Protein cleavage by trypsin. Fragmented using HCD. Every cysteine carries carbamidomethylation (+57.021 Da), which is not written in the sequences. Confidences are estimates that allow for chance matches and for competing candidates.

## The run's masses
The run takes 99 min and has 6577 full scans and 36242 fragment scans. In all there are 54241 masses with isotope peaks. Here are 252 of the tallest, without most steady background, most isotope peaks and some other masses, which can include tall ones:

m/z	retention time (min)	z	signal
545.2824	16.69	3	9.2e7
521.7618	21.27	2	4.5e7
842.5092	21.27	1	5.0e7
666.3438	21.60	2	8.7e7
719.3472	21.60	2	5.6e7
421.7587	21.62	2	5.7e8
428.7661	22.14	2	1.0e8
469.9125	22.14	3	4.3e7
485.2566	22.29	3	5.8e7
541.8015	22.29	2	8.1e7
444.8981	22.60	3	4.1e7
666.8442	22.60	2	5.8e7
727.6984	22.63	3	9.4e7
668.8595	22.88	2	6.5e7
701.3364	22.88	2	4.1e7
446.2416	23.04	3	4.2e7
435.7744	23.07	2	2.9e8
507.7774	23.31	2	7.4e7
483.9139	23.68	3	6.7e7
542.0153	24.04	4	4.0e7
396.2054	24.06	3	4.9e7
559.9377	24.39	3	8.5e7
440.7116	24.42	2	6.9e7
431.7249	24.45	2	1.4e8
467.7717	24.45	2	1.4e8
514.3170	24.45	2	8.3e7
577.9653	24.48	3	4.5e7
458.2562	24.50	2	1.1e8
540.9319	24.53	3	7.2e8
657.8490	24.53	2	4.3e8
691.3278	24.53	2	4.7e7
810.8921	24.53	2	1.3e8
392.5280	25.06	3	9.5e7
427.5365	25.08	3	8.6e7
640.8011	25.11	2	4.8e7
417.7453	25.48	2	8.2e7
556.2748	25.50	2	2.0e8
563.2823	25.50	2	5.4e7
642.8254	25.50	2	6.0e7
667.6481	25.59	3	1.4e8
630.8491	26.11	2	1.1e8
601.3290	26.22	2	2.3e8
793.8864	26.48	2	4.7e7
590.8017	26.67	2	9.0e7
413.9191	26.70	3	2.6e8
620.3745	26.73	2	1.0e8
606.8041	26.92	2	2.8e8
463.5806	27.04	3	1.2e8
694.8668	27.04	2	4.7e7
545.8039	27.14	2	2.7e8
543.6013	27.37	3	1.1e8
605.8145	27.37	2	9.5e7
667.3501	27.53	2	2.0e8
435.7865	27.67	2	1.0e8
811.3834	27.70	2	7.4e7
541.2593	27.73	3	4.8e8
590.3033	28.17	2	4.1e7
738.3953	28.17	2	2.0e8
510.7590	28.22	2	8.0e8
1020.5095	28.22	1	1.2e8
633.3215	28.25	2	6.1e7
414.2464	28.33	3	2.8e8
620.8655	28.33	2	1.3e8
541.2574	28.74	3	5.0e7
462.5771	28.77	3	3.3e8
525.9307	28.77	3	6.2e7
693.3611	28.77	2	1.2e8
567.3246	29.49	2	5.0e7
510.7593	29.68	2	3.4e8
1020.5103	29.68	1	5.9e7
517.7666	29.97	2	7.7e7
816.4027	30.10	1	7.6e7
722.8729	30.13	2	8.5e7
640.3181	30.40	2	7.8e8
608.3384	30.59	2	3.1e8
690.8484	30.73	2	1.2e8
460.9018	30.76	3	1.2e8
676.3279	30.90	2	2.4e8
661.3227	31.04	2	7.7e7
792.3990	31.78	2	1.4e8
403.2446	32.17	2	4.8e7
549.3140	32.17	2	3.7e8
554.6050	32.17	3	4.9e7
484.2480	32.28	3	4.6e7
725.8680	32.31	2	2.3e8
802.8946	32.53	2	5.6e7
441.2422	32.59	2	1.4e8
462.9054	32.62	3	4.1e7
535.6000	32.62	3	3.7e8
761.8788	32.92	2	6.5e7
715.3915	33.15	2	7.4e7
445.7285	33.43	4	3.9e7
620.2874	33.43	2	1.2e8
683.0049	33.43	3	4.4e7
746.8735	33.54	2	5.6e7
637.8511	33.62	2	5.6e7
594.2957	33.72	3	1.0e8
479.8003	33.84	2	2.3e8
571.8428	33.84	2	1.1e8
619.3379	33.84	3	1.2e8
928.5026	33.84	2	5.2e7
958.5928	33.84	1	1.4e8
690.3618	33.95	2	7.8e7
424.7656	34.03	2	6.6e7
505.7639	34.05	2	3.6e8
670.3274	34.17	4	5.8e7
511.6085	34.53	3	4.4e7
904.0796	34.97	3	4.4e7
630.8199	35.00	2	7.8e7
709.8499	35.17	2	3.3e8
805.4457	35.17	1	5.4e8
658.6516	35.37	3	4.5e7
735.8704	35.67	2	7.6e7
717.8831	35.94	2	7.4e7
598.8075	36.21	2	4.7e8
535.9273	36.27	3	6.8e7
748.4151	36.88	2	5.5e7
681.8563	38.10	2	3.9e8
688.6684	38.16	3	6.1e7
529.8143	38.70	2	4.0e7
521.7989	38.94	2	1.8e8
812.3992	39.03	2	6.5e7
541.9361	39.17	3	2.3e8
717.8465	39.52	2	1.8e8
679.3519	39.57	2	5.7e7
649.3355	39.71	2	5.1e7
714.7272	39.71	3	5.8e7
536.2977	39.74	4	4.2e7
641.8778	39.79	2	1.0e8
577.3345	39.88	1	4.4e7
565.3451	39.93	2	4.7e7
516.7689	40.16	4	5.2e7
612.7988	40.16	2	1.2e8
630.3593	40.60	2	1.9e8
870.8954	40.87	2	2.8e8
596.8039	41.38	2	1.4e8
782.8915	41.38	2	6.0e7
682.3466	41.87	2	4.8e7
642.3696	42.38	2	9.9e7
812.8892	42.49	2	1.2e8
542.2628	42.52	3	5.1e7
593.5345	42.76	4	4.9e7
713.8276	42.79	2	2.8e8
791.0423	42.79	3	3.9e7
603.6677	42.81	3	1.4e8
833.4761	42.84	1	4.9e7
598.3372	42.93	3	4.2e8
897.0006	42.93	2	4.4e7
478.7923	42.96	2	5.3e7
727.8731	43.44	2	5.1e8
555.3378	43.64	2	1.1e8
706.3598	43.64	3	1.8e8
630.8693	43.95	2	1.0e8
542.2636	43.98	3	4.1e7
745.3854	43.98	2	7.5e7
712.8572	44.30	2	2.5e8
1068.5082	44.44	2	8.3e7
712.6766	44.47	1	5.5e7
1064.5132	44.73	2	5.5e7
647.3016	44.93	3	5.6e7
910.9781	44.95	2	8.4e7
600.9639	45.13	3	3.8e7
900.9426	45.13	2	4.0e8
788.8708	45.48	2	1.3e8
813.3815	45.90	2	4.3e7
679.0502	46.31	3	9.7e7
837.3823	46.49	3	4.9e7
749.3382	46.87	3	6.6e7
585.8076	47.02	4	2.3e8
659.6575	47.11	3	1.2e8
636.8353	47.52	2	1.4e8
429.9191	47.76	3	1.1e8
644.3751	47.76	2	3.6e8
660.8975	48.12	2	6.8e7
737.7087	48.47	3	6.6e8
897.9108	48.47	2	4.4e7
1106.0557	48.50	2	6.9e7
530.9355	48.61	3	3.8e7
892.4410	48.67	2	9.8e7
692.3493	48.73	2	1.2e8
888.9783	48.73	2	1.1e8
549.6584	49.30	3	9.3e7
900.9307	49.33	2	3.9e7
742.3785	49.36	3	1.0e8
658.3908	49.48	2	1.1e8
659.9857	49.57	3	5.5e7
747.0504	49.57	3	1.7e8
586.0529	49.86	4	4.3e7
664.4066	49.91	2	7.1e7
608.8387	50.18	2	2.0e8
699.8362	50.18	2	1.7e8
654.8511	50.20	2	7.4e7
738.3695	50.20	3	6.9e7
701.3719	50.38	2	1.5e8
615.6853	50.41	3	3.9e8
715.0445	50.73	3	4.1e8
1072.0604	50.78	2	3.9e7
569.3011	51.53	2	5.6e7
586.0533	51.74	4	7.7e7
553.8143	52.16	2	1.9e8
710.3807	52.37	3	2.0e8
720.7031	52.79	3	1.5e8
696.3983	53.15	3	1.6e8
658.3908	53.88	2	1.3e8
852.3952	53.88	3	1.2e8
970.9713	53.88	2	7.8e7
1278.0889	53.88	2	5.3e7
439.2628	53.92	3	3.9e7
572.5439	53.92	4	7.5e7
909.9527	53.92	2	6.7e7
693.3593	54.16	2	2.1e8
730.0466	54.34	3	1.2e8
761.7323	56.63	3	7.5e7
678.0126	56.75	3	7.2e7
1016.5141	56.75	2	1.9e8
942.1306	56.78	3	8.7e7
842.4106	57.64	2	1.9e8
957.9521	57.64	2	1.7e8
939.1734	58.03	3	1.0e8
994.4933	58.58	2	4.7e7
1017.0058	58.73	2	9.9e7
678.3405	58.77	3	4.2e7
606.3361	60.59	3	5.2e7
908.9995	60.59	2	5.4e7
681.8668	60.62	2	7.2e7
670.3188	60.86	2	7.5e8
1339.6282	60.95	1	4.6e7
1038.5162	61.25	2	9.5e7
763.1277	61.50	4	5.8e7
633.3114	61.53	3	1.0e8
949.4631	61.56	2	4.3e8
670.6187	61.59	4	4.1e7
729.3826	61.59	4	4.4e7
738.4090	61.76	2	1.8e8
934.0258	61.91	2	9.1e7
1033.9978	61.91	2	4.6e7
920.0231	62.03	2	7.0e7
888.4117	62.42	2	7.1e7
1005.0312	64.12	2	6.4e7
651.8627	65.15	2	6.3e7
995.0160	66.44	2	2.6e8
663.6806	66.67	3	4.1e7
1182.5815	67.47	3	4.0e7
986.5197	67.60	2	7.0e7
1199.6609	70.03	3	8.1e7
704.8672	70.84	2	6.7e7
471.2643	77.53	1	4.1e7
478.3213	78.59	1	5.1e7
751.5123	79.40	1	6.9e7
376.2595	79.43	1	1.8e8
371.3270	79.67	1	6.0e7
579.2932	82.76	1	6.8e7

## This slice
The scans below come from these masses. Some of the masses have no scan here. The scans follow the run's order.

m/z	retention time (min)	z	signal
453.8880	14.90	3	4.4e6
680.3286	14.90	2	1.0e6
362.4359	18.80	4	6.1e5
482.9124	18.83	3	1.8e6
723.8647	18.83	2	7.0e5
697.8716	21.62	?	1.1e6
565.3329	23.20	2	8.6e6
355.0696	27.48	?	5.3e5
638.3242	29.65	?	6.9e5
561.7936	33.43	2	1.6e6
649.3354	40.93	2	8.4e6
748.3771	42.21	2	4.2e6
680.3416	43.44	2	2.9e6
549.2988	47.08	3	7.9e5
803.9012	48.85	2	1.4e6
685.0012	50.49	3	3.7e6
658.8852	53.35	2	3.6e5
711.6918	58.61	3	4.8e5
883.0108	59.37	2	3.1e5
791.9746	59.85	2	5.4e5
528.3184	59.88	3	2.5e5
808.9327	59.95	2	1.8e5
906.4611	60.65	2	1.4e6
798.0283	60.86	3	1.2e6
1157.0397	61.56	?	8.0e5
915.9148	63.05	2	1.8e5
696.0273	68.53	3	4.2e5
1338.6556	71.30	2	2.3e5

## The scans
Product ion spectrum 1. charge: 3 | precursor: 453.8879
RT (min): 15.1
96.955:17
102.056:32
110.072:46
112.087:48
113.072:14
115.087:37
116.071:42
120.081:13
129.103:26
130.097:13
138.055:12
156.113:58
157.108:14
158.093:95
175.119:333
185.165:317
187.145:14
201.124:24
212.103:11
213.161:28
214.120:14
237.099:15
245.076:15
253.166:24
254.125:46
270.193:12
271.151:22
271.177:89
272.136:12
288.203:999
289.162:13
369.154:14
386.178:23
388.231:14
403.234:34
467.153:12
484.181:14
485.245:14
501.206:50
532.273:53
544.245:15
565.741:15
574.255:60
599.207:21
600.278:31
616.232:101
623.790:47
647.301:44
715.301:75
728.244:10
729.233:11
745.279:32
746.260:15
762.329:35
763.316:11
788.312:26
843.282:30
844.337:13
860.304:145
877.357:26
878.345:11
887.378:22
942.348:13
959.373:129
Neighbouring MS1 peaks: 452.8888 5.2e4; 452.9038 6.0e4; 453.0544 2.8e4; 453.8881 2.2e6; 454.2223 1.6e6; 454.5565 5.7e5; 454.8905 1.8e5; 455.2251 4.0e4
Assignments:
102.056	immonium E
112.087	immonium R-NH3
157.108	y1-H2O
158.093	y1-NH3
175.119	y1
185.165	a2
213.161	b2
214.120	int(VN)
245.076	int(DE)
270.193	y2-H2O
271.151	int(NR)
271.177	y2-NH3
272.136	int(RD)
288.203	y2
386.178	int(NRD)
403.234	y3
485.245	int(VNRD)
501.206	int(NRDD)
532.273	y4
565.741	y9-NH3++
574.255	y9++
623.790	y10++
647.301	y5
762.329	y6
877.357	y7
Best match: LVNRDDDEDLR
Confidence: 99%

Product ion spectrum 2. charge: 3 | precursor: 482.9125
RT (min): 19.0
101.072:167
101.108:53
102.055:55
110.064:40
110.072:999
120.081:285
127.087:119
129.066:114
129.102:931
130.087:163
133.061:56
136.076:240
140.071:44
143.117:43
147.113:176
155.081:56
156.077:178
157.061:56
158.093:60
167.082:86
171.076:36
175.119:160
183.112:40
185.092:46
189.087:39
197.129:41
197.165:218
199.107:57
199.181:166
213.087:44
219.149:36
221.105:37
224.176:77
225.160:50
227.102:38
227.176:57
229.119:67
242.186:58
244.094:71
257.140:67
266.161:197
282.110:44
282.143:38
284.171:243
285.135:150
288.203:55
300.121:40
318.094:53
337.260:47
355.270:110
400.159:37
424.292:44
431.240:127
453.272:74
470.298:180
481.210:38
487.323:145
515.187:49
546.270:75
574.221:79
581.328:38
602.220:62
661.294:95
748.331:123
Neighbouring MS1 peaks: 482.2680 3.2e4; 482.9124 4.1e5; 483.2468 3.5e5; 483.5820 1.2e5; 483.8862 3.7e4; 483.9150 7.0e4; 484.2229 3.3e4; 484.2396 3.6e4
Assignments:
101.072	immonium Q
101.108	a1
110.072	immonium H
120.081	immonium F
129.102	y1-H2O
130.087	y1-NH3
147.113	y1
224.176	b2-H2O
225.160	b2-NH3
242.186	b2
266.161	y2-H2O
284.171	y2
318.094	int(SDD)
337.260	b3-H2O
355.270	b3
400.159	int(DFH)
431.240	y3
453.272	b4-NH3
470.298	b4
515.187	int(DDFH)
546.270	y4
581.328	b5-NH3
661.294	y5
748.331	y6
Best match: KLLDQTSDDFHK
Confidence: 99%

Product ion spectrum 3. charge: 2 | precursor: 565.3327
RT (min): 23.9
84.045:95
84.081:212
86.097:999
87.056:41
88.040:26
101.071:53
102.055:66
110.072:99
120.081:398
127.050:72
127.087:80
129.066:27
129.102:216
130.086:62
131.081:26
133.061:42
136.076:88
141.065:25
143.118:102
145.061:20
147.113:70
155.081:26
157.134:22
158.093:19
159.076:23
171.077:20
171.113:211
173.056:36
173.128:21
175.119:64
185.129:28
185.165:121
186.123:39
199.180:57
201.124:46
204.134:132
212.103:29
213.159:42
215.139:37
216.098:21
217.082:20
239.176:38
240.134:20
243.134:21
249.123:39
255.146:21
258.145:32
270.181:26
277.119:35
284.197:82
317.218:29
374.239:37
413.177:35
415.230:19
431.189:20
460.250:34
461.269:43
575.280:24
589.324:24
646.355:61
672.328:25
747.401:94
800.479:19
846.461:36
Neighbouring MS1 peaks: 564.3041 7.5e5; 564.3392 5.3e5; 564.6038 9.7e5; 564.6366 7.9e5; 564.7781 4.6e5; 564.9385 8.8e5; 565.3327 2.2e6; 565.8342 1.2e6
Assignments:
84.081	immonium K-NH3
86.097	immonium L/I
101.071	int(GA-CO)
127.050	int(SG-H2O)
129.066	int(GA)
129.102	y1-H2O
130.086	y1-NH3
131.081	int(TG-CO)
141.065	int(TG-H2O)
143.118	a2
145.061	int(SG)
147.113	y1
157.134	int(AI-CO)
159.076	int(TG)
171.113	b2
173.128	int(VT-CO)
185.129	int(AI)
185.165	int(IV-CO)
186.123	y2-H2O
201.124	int(VT)
204.134	y2
213.159	int(IV)
216.098	int(TGG)
258.145	y6-NH3++
284.197	b3
317.218	y3
374.239	y4
461.269	y5
589.324	y7
646.355	y8
747.401	y9
846.461	y10
Best match: VAIVTGGASGIGK
Confidence: 99%

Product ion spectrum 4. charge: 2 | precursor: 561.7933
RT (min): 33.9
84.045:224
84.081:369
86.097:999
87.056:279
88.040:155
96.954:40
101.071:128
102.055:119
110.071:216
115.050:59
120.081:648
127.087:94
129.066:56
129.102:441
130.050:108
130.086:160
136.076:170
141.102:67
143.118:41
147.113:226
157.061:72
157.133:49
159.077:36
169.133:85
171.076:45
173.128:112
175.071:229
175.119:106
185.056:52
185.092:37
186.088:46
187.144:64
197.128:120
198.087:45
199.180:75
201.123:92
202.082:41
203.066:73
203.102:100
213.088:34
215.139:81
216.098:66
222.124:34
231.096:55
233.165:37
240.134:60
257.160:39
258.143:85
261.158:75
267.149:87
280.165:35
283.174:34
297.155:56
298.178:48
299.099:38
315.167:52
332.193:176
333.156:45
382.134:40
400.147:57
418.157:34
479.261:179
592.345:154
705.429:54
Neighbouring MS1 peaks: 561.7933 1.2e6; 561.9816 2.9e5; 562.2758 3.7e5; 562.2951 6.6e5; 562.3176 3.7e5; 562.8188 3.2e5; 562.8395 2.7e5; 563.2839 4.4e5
Assignments:
84.045	immonium Q-NH3
84.081	immonium K-NH3
86.097	immonium L/I
87.056	immonium N
88.040	a1
101.071	immonium Q
120.081	immonium F
129.102	y1-H2O
130.086	y1-NH3
147.113	y1
175.071	a2
185.056	b2-H2O
186.088	int(GQ)
187.144	int(TL-CO)
197.128	int(TL-H2O)
198.087	int(NT-H2O)
202.082	int(SN)
203.066	b2
215.139	int(TL)
216.098	int(NT)
233.165	int(LF-CO)
257.160	y2-H2O
258.143	y2-NH3
261.158	int(LF)
299.099	b3-H2O
315.167	y3-NH3
332.193	y3
333.156	int(FGQ)
400.147	b4-H2O
418.157	b4
479.261	y4
592.345	y5
705.429	y6
Best match: DSNTLLFGQK
Confidence: 99%

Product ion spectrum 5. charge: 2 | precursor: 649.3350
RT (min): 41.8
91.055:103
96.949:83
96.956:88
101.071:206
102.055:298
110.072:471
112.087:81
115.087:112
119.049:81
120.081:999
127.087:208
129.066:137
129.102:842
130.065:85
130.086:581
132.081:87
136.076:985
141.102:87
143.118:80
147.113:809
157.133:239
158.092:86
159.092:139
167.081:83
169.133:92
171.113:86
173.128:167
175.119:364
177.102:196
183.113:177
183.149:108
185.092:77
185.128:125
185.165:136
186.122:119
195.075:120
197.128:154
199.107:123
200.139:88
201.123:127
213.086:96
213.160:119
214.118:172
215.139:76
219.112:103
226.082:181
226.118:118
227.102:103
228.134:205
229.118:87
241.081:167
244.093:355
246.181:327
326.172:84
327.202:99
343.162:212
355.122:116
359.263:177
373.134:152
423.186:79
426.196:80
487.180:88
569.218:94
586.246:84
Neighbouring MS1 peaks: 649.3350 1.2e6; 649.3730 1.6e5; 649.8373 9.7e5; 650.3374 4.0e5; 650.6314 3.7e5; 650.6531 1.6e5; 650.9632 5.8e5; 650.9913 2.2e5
Assignments:
101.071	immonium Q
102.055	immonium E
129.102	y1-H2O
130.086	y1-NH3
147.113	y1
213.086	a2
241.081	b2
246.181	y2
326.172	a3
359.263	y3
Best match: (pyro)-QEINEENVIVK
Confidence: 90%

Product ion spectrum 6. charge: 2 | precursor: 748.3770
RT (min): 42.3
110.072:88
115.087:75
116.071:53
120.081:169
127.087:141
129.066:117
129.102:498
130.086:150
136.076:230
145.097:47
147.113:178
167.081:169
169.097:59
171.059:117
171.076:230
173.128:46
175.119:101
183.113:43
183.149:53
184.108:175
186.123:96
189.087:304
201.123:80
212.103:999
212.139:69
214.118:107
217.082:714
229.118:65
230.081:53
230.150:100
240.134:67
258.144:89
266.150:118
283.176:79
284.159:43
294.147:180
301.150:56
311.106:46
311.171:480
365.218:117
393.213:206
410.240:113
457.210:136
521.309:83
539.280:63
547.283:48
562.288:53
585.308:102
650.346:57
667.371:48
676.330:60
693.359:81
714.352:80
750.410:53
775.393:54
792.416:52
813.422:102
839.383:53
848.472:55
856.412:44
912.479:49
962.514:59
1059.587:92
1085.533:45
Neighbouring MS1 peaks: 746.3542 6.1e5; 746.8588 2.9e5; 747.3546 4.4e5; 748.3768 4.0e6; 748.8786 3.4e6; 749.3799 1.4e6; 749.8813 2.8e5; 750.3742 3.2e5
Assignments: no ion series assigned
Best match: not identified

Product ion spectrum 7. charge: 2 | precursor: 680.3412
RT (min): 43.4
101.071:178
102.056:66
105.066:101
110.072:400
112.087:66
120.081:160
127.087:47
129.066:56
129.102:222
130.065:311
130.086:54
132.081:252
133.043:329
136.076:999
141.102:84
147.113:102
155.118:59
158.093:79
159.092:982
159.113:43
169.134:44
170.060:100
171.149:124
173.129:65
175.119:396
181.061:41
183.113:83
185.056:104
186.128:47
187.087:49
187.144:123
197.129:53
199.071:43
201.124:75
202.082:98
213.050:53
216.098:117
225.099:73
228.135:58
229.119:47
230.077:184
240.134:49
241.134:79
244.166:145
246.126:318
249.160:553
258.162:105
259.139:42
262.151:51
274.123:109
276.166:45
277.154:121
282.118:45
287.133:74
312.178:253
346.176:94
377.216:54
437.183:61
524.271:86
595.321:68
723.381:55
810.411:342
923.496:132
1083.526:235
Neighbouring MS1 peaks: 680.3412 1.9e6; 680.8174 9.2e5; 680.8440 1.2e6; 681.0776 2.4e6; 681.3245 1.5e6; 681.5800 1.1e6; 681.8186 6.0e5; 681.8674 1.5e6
Assignments:
101.071	immonium Q
112.087	immonium R-NH3
120.081	immonium F
133.043	immonium C(cam)
136.076	immonium Y
158.093	y1-NH3
175.119	y1
249.160	a2
259.139	y2-NH3
276.166	y2
277.154	b2
287.133	int(SQA)
377.216	y3
437.183	b3
595.321	y5
723.381	y6
810.411	y7
923.496	y8
1083.526	y9
Best match: YICISQAFTTR
Confidence: 99%

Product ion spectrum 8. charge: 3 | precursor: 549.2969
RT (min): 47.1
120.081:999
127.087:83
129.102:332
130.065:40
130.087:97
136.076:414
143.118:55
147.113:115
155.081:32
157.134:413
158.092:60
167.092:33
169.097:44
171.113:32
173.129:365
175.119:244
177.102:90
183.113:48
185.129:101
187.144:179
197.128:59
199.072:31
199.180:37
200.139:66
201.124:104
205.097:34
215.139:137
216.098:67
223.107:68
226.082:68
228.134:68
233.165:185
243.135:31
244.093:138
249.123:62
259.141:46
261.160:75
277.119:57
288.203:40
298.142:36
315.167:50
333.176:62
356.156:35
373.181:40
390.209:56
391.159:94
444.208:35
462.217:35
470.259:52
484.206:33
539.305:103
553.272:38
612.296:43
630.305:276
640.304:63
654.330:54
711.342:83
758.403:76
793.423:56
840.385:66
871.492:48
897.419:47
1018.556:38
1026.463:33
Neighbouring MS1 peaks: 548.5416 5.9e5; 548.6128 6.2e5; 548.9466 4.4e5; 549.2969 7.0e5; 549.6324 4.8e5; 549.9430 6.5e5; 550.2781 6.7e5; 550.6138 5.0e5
Assignments:
120.081	immonium F
129.102	y1-H2O
130.087	y1-NH3
147.113	y1
157.134	a2
167.092	y3++
185.129	b2
315.167	y3-H2O
333.176	y3
391.159	int(NEF)
444.208	y4-H2O
462.217	y4
484.206	int(PAEGE)
612.296	y6-H2O
630.305	y6
758.403	y7
871.492	y8
1018.556	y9
Best match: ALSINEFLKPAEGEK
Confidence: 99%

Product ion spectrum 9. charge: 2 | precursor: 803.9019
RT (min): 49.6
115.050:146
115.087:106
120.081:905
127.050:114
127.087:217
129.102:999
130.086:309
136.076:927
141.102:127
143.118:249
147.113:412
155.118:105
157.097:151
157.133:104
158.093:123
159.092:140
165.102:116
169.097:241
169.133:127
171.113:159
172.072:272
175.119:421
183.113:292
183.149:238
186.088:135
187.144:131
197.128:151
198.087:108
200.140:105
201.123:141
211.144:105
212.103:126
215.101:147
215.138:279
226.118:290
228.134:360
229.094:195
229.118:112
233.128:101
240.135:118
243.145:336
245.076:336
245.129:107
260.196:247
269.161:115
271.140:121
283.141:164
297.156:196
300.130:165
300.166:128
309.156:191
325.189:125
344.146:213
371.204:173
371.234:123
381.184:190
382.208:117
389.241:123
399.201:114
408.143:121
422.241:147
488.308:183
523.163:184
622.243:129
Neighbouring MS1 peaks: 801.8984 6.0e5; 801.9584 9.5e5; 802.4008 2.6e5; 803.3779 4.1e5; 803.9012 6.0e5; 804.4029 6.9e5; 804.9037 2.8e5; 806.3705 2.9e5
Assignments:
115.050	b2
129.102	y1-H2O
130.086	y1-NH3
136.076	immonium Y
147.113	y1
172.072	b3
228.134	int(VGA)
243.145	a4
260.196	y2
271.140	b4
344.146	int(VDE)
371.204	a6
371.234	y3-H2O
381.184	b6-H2O
389.241	y3
399.201	b6
408.143	int(DEY)
488.308	y4
Best match: GGGVGAVVDEYDVELK
Confidence: 99%

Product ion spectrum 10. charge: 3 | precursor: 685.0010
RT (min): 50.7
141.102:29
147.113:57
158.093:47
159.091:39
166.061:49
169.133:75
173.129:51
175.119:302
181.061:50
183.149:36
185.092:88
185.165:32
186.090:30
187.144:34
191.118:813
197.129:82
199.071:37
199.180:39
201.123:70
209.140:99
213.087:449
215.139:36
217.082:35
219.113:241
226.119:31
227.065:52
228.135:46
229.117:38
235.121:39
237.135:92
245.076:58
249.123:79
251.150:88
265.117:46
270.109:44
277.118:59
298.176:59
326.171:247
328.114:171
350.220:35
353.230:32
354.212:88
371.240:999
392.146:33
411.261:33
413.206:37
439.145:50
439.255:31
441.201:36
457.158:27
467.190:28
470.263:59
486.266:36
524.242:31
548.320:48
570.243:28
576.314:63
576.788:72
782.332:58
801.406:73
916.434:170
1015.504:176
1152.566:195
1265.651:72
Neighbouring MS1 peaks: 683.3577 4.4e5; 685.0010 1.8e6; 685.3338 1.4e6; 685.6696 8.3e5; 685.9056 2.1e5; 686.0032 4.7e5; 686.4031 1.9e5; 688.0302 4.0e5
Assignments:
158.093	y1-NH3
169.133	int(PV-CO)
173.129	int(TV-CO)
175.119	y1
185.092	int(DP-CO)
191.118	a2
197.129	int(PV)
199.071	int(DT-H2O)
201.123	int(TV)
209.140	int(HV-CO)
213.087	int(DP)
217.082	int(DT)
219.113	b2
227.065	int(ED-H2O)
229.117	int(DI)
235.121	y4-NH3++
237.135	int(HV)
245.076	int(ED)
249.123	int(FE-CO)
251.150	int(IH)
277.118	int(FE)
326.171	int(PDI)
328.114	int(DPD)
350.220	int(IHV)
353.230	y3-H2O
354.212	y3-NH3
371.240	y3
392.146	int(FED)
413.206	int(TVDP)
439.255	int(PDII)
441.201	int(DPDI)
457.158	int(EDPD)
467.190	int(HVDD)
486.266	y4
576.314	int(PDIIH)
576.788	y10++
801.406	y7
916.434	y8
1015.504	y9
1152.566	y10
1265.651	y11
Best match: AFEDPDIIHVDDTVDPVR
Confidence: 99%

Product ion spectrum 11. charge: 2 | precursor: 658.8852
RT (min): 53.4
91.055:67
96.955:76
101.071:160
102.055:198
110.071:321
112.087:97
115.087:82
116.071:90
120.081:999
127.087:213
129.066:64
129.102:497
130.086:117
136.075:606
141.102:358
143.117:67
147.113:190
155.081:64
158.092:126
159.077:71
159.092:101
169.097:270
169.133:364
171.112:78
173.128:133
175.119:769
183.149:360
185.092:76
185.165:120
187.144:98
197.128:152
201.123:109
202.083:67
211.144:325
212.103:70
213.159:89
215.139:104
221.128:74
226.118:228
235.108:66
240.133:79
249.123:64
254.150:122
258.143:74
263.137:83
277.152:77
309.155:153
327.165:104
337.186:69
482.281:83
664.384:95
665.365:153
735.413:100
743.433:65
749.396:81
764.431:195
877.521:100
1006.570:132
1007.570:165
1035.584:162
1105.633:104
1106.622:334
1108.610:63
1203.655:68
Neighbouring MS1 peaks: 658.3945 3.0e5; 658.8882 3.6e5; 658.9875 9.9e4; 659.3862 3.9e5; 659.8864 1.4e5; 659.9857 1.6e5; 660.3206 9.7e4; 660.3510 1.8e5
Assignments:
112.087	immonium R-NH3
136.075	immonium Y
158.092	y1-NH3
175.119	y1
183.149	a2
211.144	b2
226.118	int(PAG)
327.165	int(PAGT)
665.365	y5
764.431	y6
877.521	y7
1035.584	y9
1106.622	y10
1203.655	y11
Best match: LPAGTIVYLVN(deam)R
Confidence: 98%

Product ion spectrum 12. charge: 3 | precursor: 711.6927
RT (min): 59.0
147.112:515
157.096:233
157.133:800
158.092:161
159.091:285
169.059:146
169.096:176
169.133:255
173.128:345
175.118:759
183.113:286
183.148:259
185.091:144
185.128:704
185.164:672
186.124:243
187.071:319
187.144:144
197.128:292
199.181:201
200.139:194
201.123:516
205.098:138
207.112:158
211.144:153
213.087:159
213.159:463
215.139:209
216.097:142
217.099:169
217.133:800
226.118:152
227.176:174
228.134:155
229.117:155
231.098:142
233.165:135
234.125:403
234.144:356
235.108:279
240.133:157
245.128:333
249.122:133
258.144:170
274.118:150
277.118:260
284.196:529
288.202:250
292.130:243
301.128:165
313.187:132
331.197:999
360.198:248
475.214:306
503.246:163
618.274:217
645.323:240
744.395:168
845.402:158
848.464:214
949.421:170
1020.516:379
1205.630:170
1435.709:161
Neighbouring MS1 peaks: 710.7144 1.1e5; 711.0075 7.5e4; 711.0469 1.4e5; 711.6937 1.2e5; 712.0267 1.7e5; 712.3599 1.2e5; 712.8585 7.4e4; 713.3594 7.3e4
Assignments:
147.112	y1
157.096	y3-H2O++
217.133	a2
234.144	y2
245.128	b2
301.128	y6-NH3++
313.187	y3-H2O
331.197	y3
475.214	b7++
503.246	y5
618.274	y6
845.402	y8
949.421	b7
Best match: PFFEQYHLIIVQDGDPSK
Confidence: 90%

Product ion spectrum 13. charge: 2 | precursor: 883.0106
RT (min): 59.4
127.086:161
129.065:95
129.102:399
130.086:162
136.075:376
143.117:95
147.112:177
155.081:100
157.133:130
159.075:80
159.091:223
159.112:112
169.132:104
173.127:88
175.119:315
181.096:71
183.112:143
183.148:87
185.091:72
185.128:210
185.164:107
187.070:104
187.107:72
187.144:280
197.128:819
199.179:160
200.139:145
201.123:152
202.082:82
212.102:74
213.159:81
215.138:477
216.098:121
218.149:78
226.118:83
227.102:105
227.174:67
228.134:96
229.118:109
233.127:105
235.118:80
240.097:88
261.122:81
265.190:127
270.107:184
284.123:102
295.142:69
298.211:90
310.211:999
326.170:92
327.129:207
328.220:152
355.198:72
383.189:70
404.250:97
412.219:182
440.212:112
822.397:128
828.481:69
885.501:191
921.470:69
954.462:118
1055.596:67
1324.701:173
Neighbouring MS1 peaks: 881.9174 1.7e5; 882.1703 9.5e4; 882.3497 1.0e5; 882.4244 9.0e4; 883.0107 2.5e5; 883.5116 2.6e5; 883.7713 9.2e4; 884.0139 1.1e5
Assignments:
129.102	y1-H2O
130.086	y1-NH3
147.112	y1
187.144	a2
197.128	b2-H2O
200.139	y2-H2O
201.123	y2-NH3
215.138	b2
218.149	y2
228.134	int(GIG)
270.107	int(PGD)
284.123	int(GPE)
310.211	b3-H2O
326.170	int(PEV)
327.129	int(PGDG)
328.220	b3
383.189	int(LPGD)
404.250	y4
440.212	int(PGDGI)
828.481	y8
885.501	y9
1055.596	y11
1324.701	y14
Best match: ITLLPGDGIGPEVVSVAK
Confidence: 98%

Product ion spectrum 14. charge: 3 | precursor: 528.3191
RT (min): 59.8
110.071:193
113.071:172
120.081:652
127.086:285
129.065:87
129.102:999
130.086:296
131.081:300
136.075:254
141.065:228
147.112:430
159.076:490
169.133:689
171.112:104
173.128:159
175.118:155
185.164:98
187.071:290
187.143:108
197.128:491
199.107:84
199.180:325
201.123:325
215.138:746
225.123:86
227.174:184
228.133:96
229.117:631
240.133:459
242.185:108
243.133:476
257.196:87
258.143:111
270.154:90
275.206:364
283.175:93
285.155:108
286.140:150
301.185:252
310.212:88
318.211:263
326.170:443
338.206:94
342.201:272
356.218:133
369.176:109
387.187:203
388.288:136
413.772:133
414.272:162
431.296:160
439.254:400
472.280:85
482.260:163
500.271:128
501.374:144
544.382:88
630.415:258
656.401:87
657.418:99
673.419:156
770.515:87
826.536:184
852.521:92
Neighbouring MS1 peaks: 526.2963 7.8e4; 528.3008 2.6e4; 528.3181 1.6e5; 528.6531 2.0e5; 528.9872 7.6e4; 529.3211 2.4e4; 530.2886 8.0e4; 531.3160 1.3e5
Assignments: no ion series assigned
Best match: not identified

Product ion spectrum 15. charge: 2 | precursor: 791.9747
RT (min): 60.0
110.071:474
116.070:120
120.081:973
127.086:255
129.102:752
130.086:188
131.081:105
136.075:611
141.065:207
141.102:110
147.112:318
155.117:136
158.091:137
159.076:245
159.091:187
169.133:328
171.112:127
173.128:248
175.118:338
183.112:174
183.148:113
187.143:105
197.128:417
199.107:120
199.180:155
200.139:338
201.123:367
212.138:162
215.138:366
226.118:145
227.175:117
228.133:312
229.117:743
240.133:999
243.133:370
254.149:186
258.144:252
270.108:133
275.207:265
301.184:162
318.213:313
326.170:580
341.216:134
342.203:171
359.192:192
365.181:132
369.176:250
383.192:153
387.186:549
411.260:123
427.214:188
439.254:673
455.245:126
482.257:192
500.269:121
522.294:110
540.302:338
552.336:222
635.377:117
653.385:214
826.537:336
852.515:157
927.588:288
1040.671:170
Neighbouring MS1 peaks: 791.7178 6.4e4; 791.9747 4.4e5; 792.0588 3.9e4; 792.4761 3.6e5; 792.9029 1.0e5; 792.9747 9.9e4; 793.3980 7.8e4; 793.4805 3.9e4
Assignments: no ion series assigned
Best match: unknown

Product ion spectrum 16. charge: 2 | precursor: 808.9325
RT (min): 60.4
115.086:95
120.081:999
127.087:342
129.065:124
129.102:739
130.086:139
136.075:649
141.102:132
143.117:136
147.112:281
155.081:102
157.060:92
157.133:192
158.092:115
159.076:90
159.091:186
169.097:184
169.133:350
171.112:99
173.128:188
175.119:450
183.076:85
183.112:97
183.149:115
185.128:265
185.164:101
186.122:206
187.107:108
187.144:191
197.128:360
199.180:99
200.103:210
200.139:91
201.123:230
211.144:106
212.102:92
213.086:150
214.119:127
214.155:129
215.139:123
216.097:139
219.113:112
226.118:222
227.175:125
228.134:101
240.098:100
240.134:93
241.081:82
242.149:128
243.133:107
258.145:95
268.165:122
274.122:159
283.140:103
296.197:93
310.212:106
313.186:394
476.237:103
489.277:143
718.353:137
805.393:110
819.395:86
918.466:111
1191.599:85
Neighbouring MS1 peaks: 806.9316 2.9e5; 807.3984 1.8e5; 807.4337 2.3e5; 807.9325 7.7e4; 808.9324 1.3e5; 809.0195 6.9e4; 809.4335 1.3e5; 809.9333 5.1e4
Assignments:
129.102	y1-H2O
130.086	y1-NH3
147.112	y1
157.133	a2
185.128	b2
258.145	y2-H2O
313.186	b3
476.237	y4
718.353	y6
805.393	y7
918.466	y8
1191.599	y10
Best match: LAQLLCLSLEEAEK
Confidence: 99%

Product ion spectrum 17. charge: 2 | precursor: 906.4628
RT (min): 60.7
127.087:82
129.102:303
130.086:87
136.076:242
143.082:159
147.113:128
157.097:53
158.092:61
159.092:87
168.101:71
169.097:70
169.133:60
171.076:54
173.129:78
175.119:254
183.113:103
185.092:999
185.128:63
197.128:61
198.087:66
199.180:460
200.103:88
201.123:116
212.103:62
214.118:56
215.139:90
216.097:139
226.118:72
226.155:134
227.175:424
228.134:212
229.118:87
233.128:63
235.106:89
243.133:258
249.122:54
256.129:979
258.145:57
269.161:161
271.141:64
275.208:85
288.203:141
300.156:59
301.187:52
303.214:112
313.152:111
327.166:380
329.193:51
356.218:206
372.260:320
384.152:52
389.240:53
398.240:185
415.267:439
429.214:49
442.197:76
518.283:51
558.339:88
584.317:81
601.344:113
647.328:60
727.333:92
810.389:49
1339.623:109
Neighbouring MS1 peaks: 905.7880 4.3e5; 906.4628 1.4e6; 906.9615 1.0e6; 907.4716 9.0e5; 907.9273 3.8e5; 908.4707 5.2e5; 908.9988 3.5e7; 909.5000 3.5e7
Assignments:
129.102	y1-H2O
130.086	y1-NH3
147.113	y1
159.092	immonium W
275.208	y2
372.260	y3
558.339	y4
Best match: AEPAQSN(deam)AELLEWPKK
Confidence: 30%
Next best: AEPAQ(deam)SNAELLEWPKK (15%)

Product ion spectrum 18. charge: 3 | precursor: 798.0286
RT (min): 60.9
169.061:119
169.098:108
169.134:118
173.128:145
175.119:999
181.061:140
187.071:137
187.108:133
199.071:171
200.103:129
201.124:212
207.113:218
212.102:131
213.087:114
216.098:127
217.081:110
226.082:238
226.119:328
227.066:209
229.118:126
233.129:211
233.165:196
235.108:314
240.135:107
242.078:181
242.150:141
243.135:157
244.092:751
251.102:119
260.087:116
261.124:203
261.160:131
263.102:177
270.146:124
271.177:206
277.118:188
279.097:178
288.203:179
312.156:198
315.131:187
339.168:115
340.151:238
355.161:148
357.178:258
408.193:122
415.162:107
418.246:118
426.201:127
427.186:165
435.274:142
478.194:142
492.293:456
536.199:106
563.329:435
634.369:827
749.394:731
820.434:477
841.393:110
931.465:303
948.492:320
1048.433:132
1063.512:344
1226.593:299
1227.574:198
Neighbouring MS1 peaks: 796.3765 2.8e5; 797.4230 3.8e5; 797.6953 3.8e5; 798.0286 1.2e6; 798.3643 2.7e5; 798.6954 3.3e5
Assignments:
169.061	int(EG-H2O)
173.128	int(IS-CO)
175.119	y1
187.071	int(EG)
200.103	int(QA)
201.124	int(IS)
207.113	int(SF-CO)
216.098	a2
226.082	b2-H2O
227.066	b2-NH3
229.118	int(DI)
233.165	int(FI-CO)
235.108	int(SF)
242.078	int(GSD-H2O)
244.092	b2
251.102	int(YD-CO)
260.087	int(GSD)
261.160	int(FI)
271.177	y2-NH3
277.118	int(FE)
279.097	int(YD)
288.203	y2
315.131	int(DQA)
339.168	b3-H2O
340.151	b3-NH3
357.178	b3
418.246	y3-NH3
426.201	b4-H2O
427.186	b4-NH3
435.274	y3
478.194	int(YDQA)
492.293	y4
563.329	y5
634.369	y6
749.394	y7
820.434	y8
931.465	y9-NH3
948.492	y9
1048.433	b10-H2O
1063.512	y10
1226.593	y11
Best match: QDISSFEGSDVYDQADAAGFIR with an M+1 precursor
Confidence: 99%

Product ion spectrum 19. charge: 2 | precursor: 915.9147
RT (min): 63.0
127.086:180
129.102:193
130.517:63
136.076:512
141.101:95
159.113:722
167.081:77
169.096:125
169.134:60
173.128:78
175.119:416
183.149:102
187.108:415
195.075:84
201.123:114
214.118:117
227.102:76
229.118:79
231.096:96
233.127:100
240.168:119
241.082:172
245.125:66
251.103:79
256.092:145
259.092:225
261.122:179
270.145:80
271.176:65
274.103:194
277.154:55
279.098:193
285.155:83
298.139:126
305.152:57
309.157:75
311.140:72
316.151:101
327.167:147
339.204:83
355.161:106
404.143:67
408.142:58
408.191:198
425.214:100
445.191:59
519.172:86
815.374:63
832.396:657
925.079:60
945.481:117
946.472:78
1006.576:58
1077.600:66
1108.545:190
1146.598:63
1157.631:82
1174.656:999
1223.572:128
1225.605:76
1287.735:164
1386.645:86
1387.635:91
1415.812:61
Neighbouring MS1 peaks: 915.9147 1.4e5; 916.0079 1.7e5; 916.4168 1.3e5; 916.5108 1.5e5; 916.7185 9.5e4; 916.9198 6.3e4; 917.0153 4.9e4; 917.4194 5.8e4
Assignments:
136.076	immonium Y
159.113	a2
169.096	b2-H2O
175.119	y1
187.108	b2
201.123	int(VE-CO)
229.118	int(VE)
231.096	int(EE-CO)
233.127	int(PY-CO)
241.082	int(EE-H2O)
245.125	y2-NH3
251.103	int(YS)
259.092	int(EE)
261.122	int(PY)
277.154	int(YL)
279.098	int(YD)
298.139	b3-H2O
311.140	int(YF)
316.151	b3
408.142	int(EYD)
408.191	y3-NH3
425.214	y3
445.191	b4
815.374	y6-NH3
832.396	y6
945.481	y7
1108.545	y8
1223.572	y9
1386.645	y10
Best match: SVEEYDYLPYFYSR
Confidence: 99%

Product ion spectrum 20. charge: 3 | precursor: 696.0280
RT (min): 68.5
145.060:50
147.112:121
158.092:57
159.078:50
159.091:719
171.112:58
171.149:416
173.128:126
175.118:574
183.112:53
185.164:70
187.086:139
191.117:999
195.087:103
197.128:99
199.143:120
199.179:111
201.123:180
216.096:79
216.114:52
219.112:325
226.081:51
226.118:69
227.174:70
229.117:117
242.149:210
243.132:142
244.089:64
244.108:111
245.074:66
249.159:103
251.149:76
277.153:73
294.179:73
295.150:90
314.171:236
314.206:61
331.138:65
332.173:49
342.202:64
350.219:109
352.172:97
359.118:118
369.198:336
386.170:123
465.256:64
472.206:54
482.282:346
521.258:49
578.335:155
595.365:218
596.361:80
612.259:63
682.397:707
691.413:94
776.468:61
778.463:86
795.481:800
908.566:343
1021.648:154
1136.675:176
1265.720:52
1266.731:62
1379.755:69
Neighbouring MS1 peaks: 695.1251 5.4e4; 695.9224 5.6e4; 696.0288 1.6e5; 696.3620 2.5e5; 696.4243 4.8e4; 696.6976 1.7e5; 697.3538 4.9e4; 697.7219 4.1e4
Assignments:
145.060	int(SG)
158.092	y1-NH3
159.078	int(GT)
159.091	immonium W
171.112	int(LG)
173.128	int(IS-CO)
175.118	y1
183.112	int(IS-H2O)
191.117	a2
195.087	int(GH)
199.179	int(LI-CO)
201.123	int(IS)
216.096	int(TN)
216.114	int(GW-CO)
219.112	b2
227.174	int(LI)
229.117	int(DL)
244.108	int(GW)
245.074	int(ED)
295.150	y2-NH3
314.206	int(IIS)
331.138	int(SGW)
342.202	int(DLI)
352.172	y3-NH3
359.118	int(NED)
369.198	y3
465.256	y4-NH3
472.206	int(NEDL)
482.282	y4
578.335	y5-NH3
595.365	y5
682.397	y6
795.481	y7
908.566	y8
1021.648	y9
1136.675	y10
1265.720	y11
1266.731	y11 isotope
1379.755	y12
Best match: AFSGWGTNEDLIISILGHR
Confidence: 99%

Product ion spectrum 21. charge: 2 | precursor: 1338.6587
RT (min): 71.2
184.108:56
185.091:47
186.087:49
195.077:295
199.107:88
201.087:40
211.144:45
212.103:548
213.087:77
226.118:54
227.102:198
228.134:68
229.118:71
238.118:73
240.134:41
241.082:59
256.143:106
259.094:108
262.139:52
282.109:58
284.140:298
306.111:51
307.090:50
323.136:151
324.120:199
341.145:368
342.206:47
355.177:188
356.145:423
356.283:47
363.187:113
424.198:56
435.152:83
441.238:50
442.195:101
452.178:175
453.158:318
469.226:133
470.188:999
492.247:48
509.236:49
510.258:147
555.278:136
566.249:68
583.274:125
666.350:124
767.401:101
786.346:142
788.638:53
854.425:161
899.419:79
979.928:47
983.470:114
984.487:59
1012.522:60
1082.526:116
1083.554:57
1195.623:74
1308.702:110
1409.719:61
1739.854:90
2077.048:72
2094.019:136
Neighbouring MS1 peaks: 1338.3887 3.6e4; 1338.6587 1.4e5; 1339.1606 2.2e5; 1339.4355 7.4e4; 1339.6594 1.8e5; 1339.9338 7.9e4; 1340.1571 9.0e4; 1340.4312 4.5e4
Assignments:
184.108	a2
195.077	b2-NH3
199.107	int(PE-CO)
211.144	int(IP)
212.103	b2
227.102	int(PE)
229.118	int(DI)
241.082	int(EE-H2O)
256.143	int(PW-CO)
259.094	int(EE)
262.139	y2
284.140	int(PW)
323.136	b3-H2O
324.120	b3-NH3
341.145	b3
355.177	int(PWA)
356.145	int(PEE)
363.187	y3
442.195	a4
452.178	b4-H2O
453.158	b4-NH3
469.226	int(PEEI)
470.188	b4
492.247	y4-H2O
510.258	y4
555.278	a5
566.249	b5-NH3
583.274	b5
666.350	y6
767.401	y7
854.425	y8
983.470	y9
1082.526	y10
1195.623	y11
1308.702	y12
1739.854	y17
2077.048	y20-NH3
2094.019	y20
Best match: NPEEIPWASTGADIIVESTGVFTDK
Confidence: 99%

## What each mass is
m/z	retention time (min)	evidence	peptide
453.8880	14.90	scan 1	LVNRDDDEDLR
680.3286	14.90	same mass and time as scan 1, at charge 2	LVNRDDDEDLR
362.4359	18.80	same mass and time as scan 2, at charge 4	KLLDQTSDDFHK
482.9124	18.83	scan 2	KLLDQTSDDFHK
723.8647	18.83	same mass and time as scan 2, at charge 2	KLLDQTSDDFHK
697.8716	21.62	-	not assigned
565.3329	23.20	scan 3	VAIVTGGASGIGK
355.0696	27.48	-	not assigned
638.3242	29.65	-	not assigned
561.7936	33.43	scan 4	DSNTLLFGQK
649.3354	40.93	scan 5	(pyro)-QEINEENVIVK
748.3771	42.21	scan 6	not assigned
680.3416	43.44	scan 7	YICISQAFTTR
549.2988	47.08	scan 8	ALSINEFLKPAEGEK
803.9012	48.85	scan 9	GGGVGAVVDEYDVELK
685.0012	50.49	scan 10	AFEDPDIIHVDDTVDPVR
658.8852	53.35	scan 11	LPAGTIVYLVN(deam)R
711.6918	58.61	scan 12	PFFEQYHLIIVQDGDPSK
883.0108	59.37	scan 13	ITLLPGDGIGPEVVSVAK
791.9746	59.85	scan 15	not assigned
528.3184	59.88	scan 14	not assigned
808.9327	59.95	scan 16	LAQLLCLSLEEAEK
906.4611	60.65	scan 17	AEPAQSN(deam)AELLEWPKK (only a guess)
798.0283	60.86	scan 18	QDISSFEGSDVYDQADAAGFIR with an M+1 precursor
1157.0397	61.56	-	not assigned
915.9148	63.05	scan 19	SVEEYDYLPYFYSR
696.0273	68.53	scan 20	AFSGWGTNEDLIISILGHR
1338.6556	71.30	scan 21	NPEEIPWASTGADIIVESTGVFTDK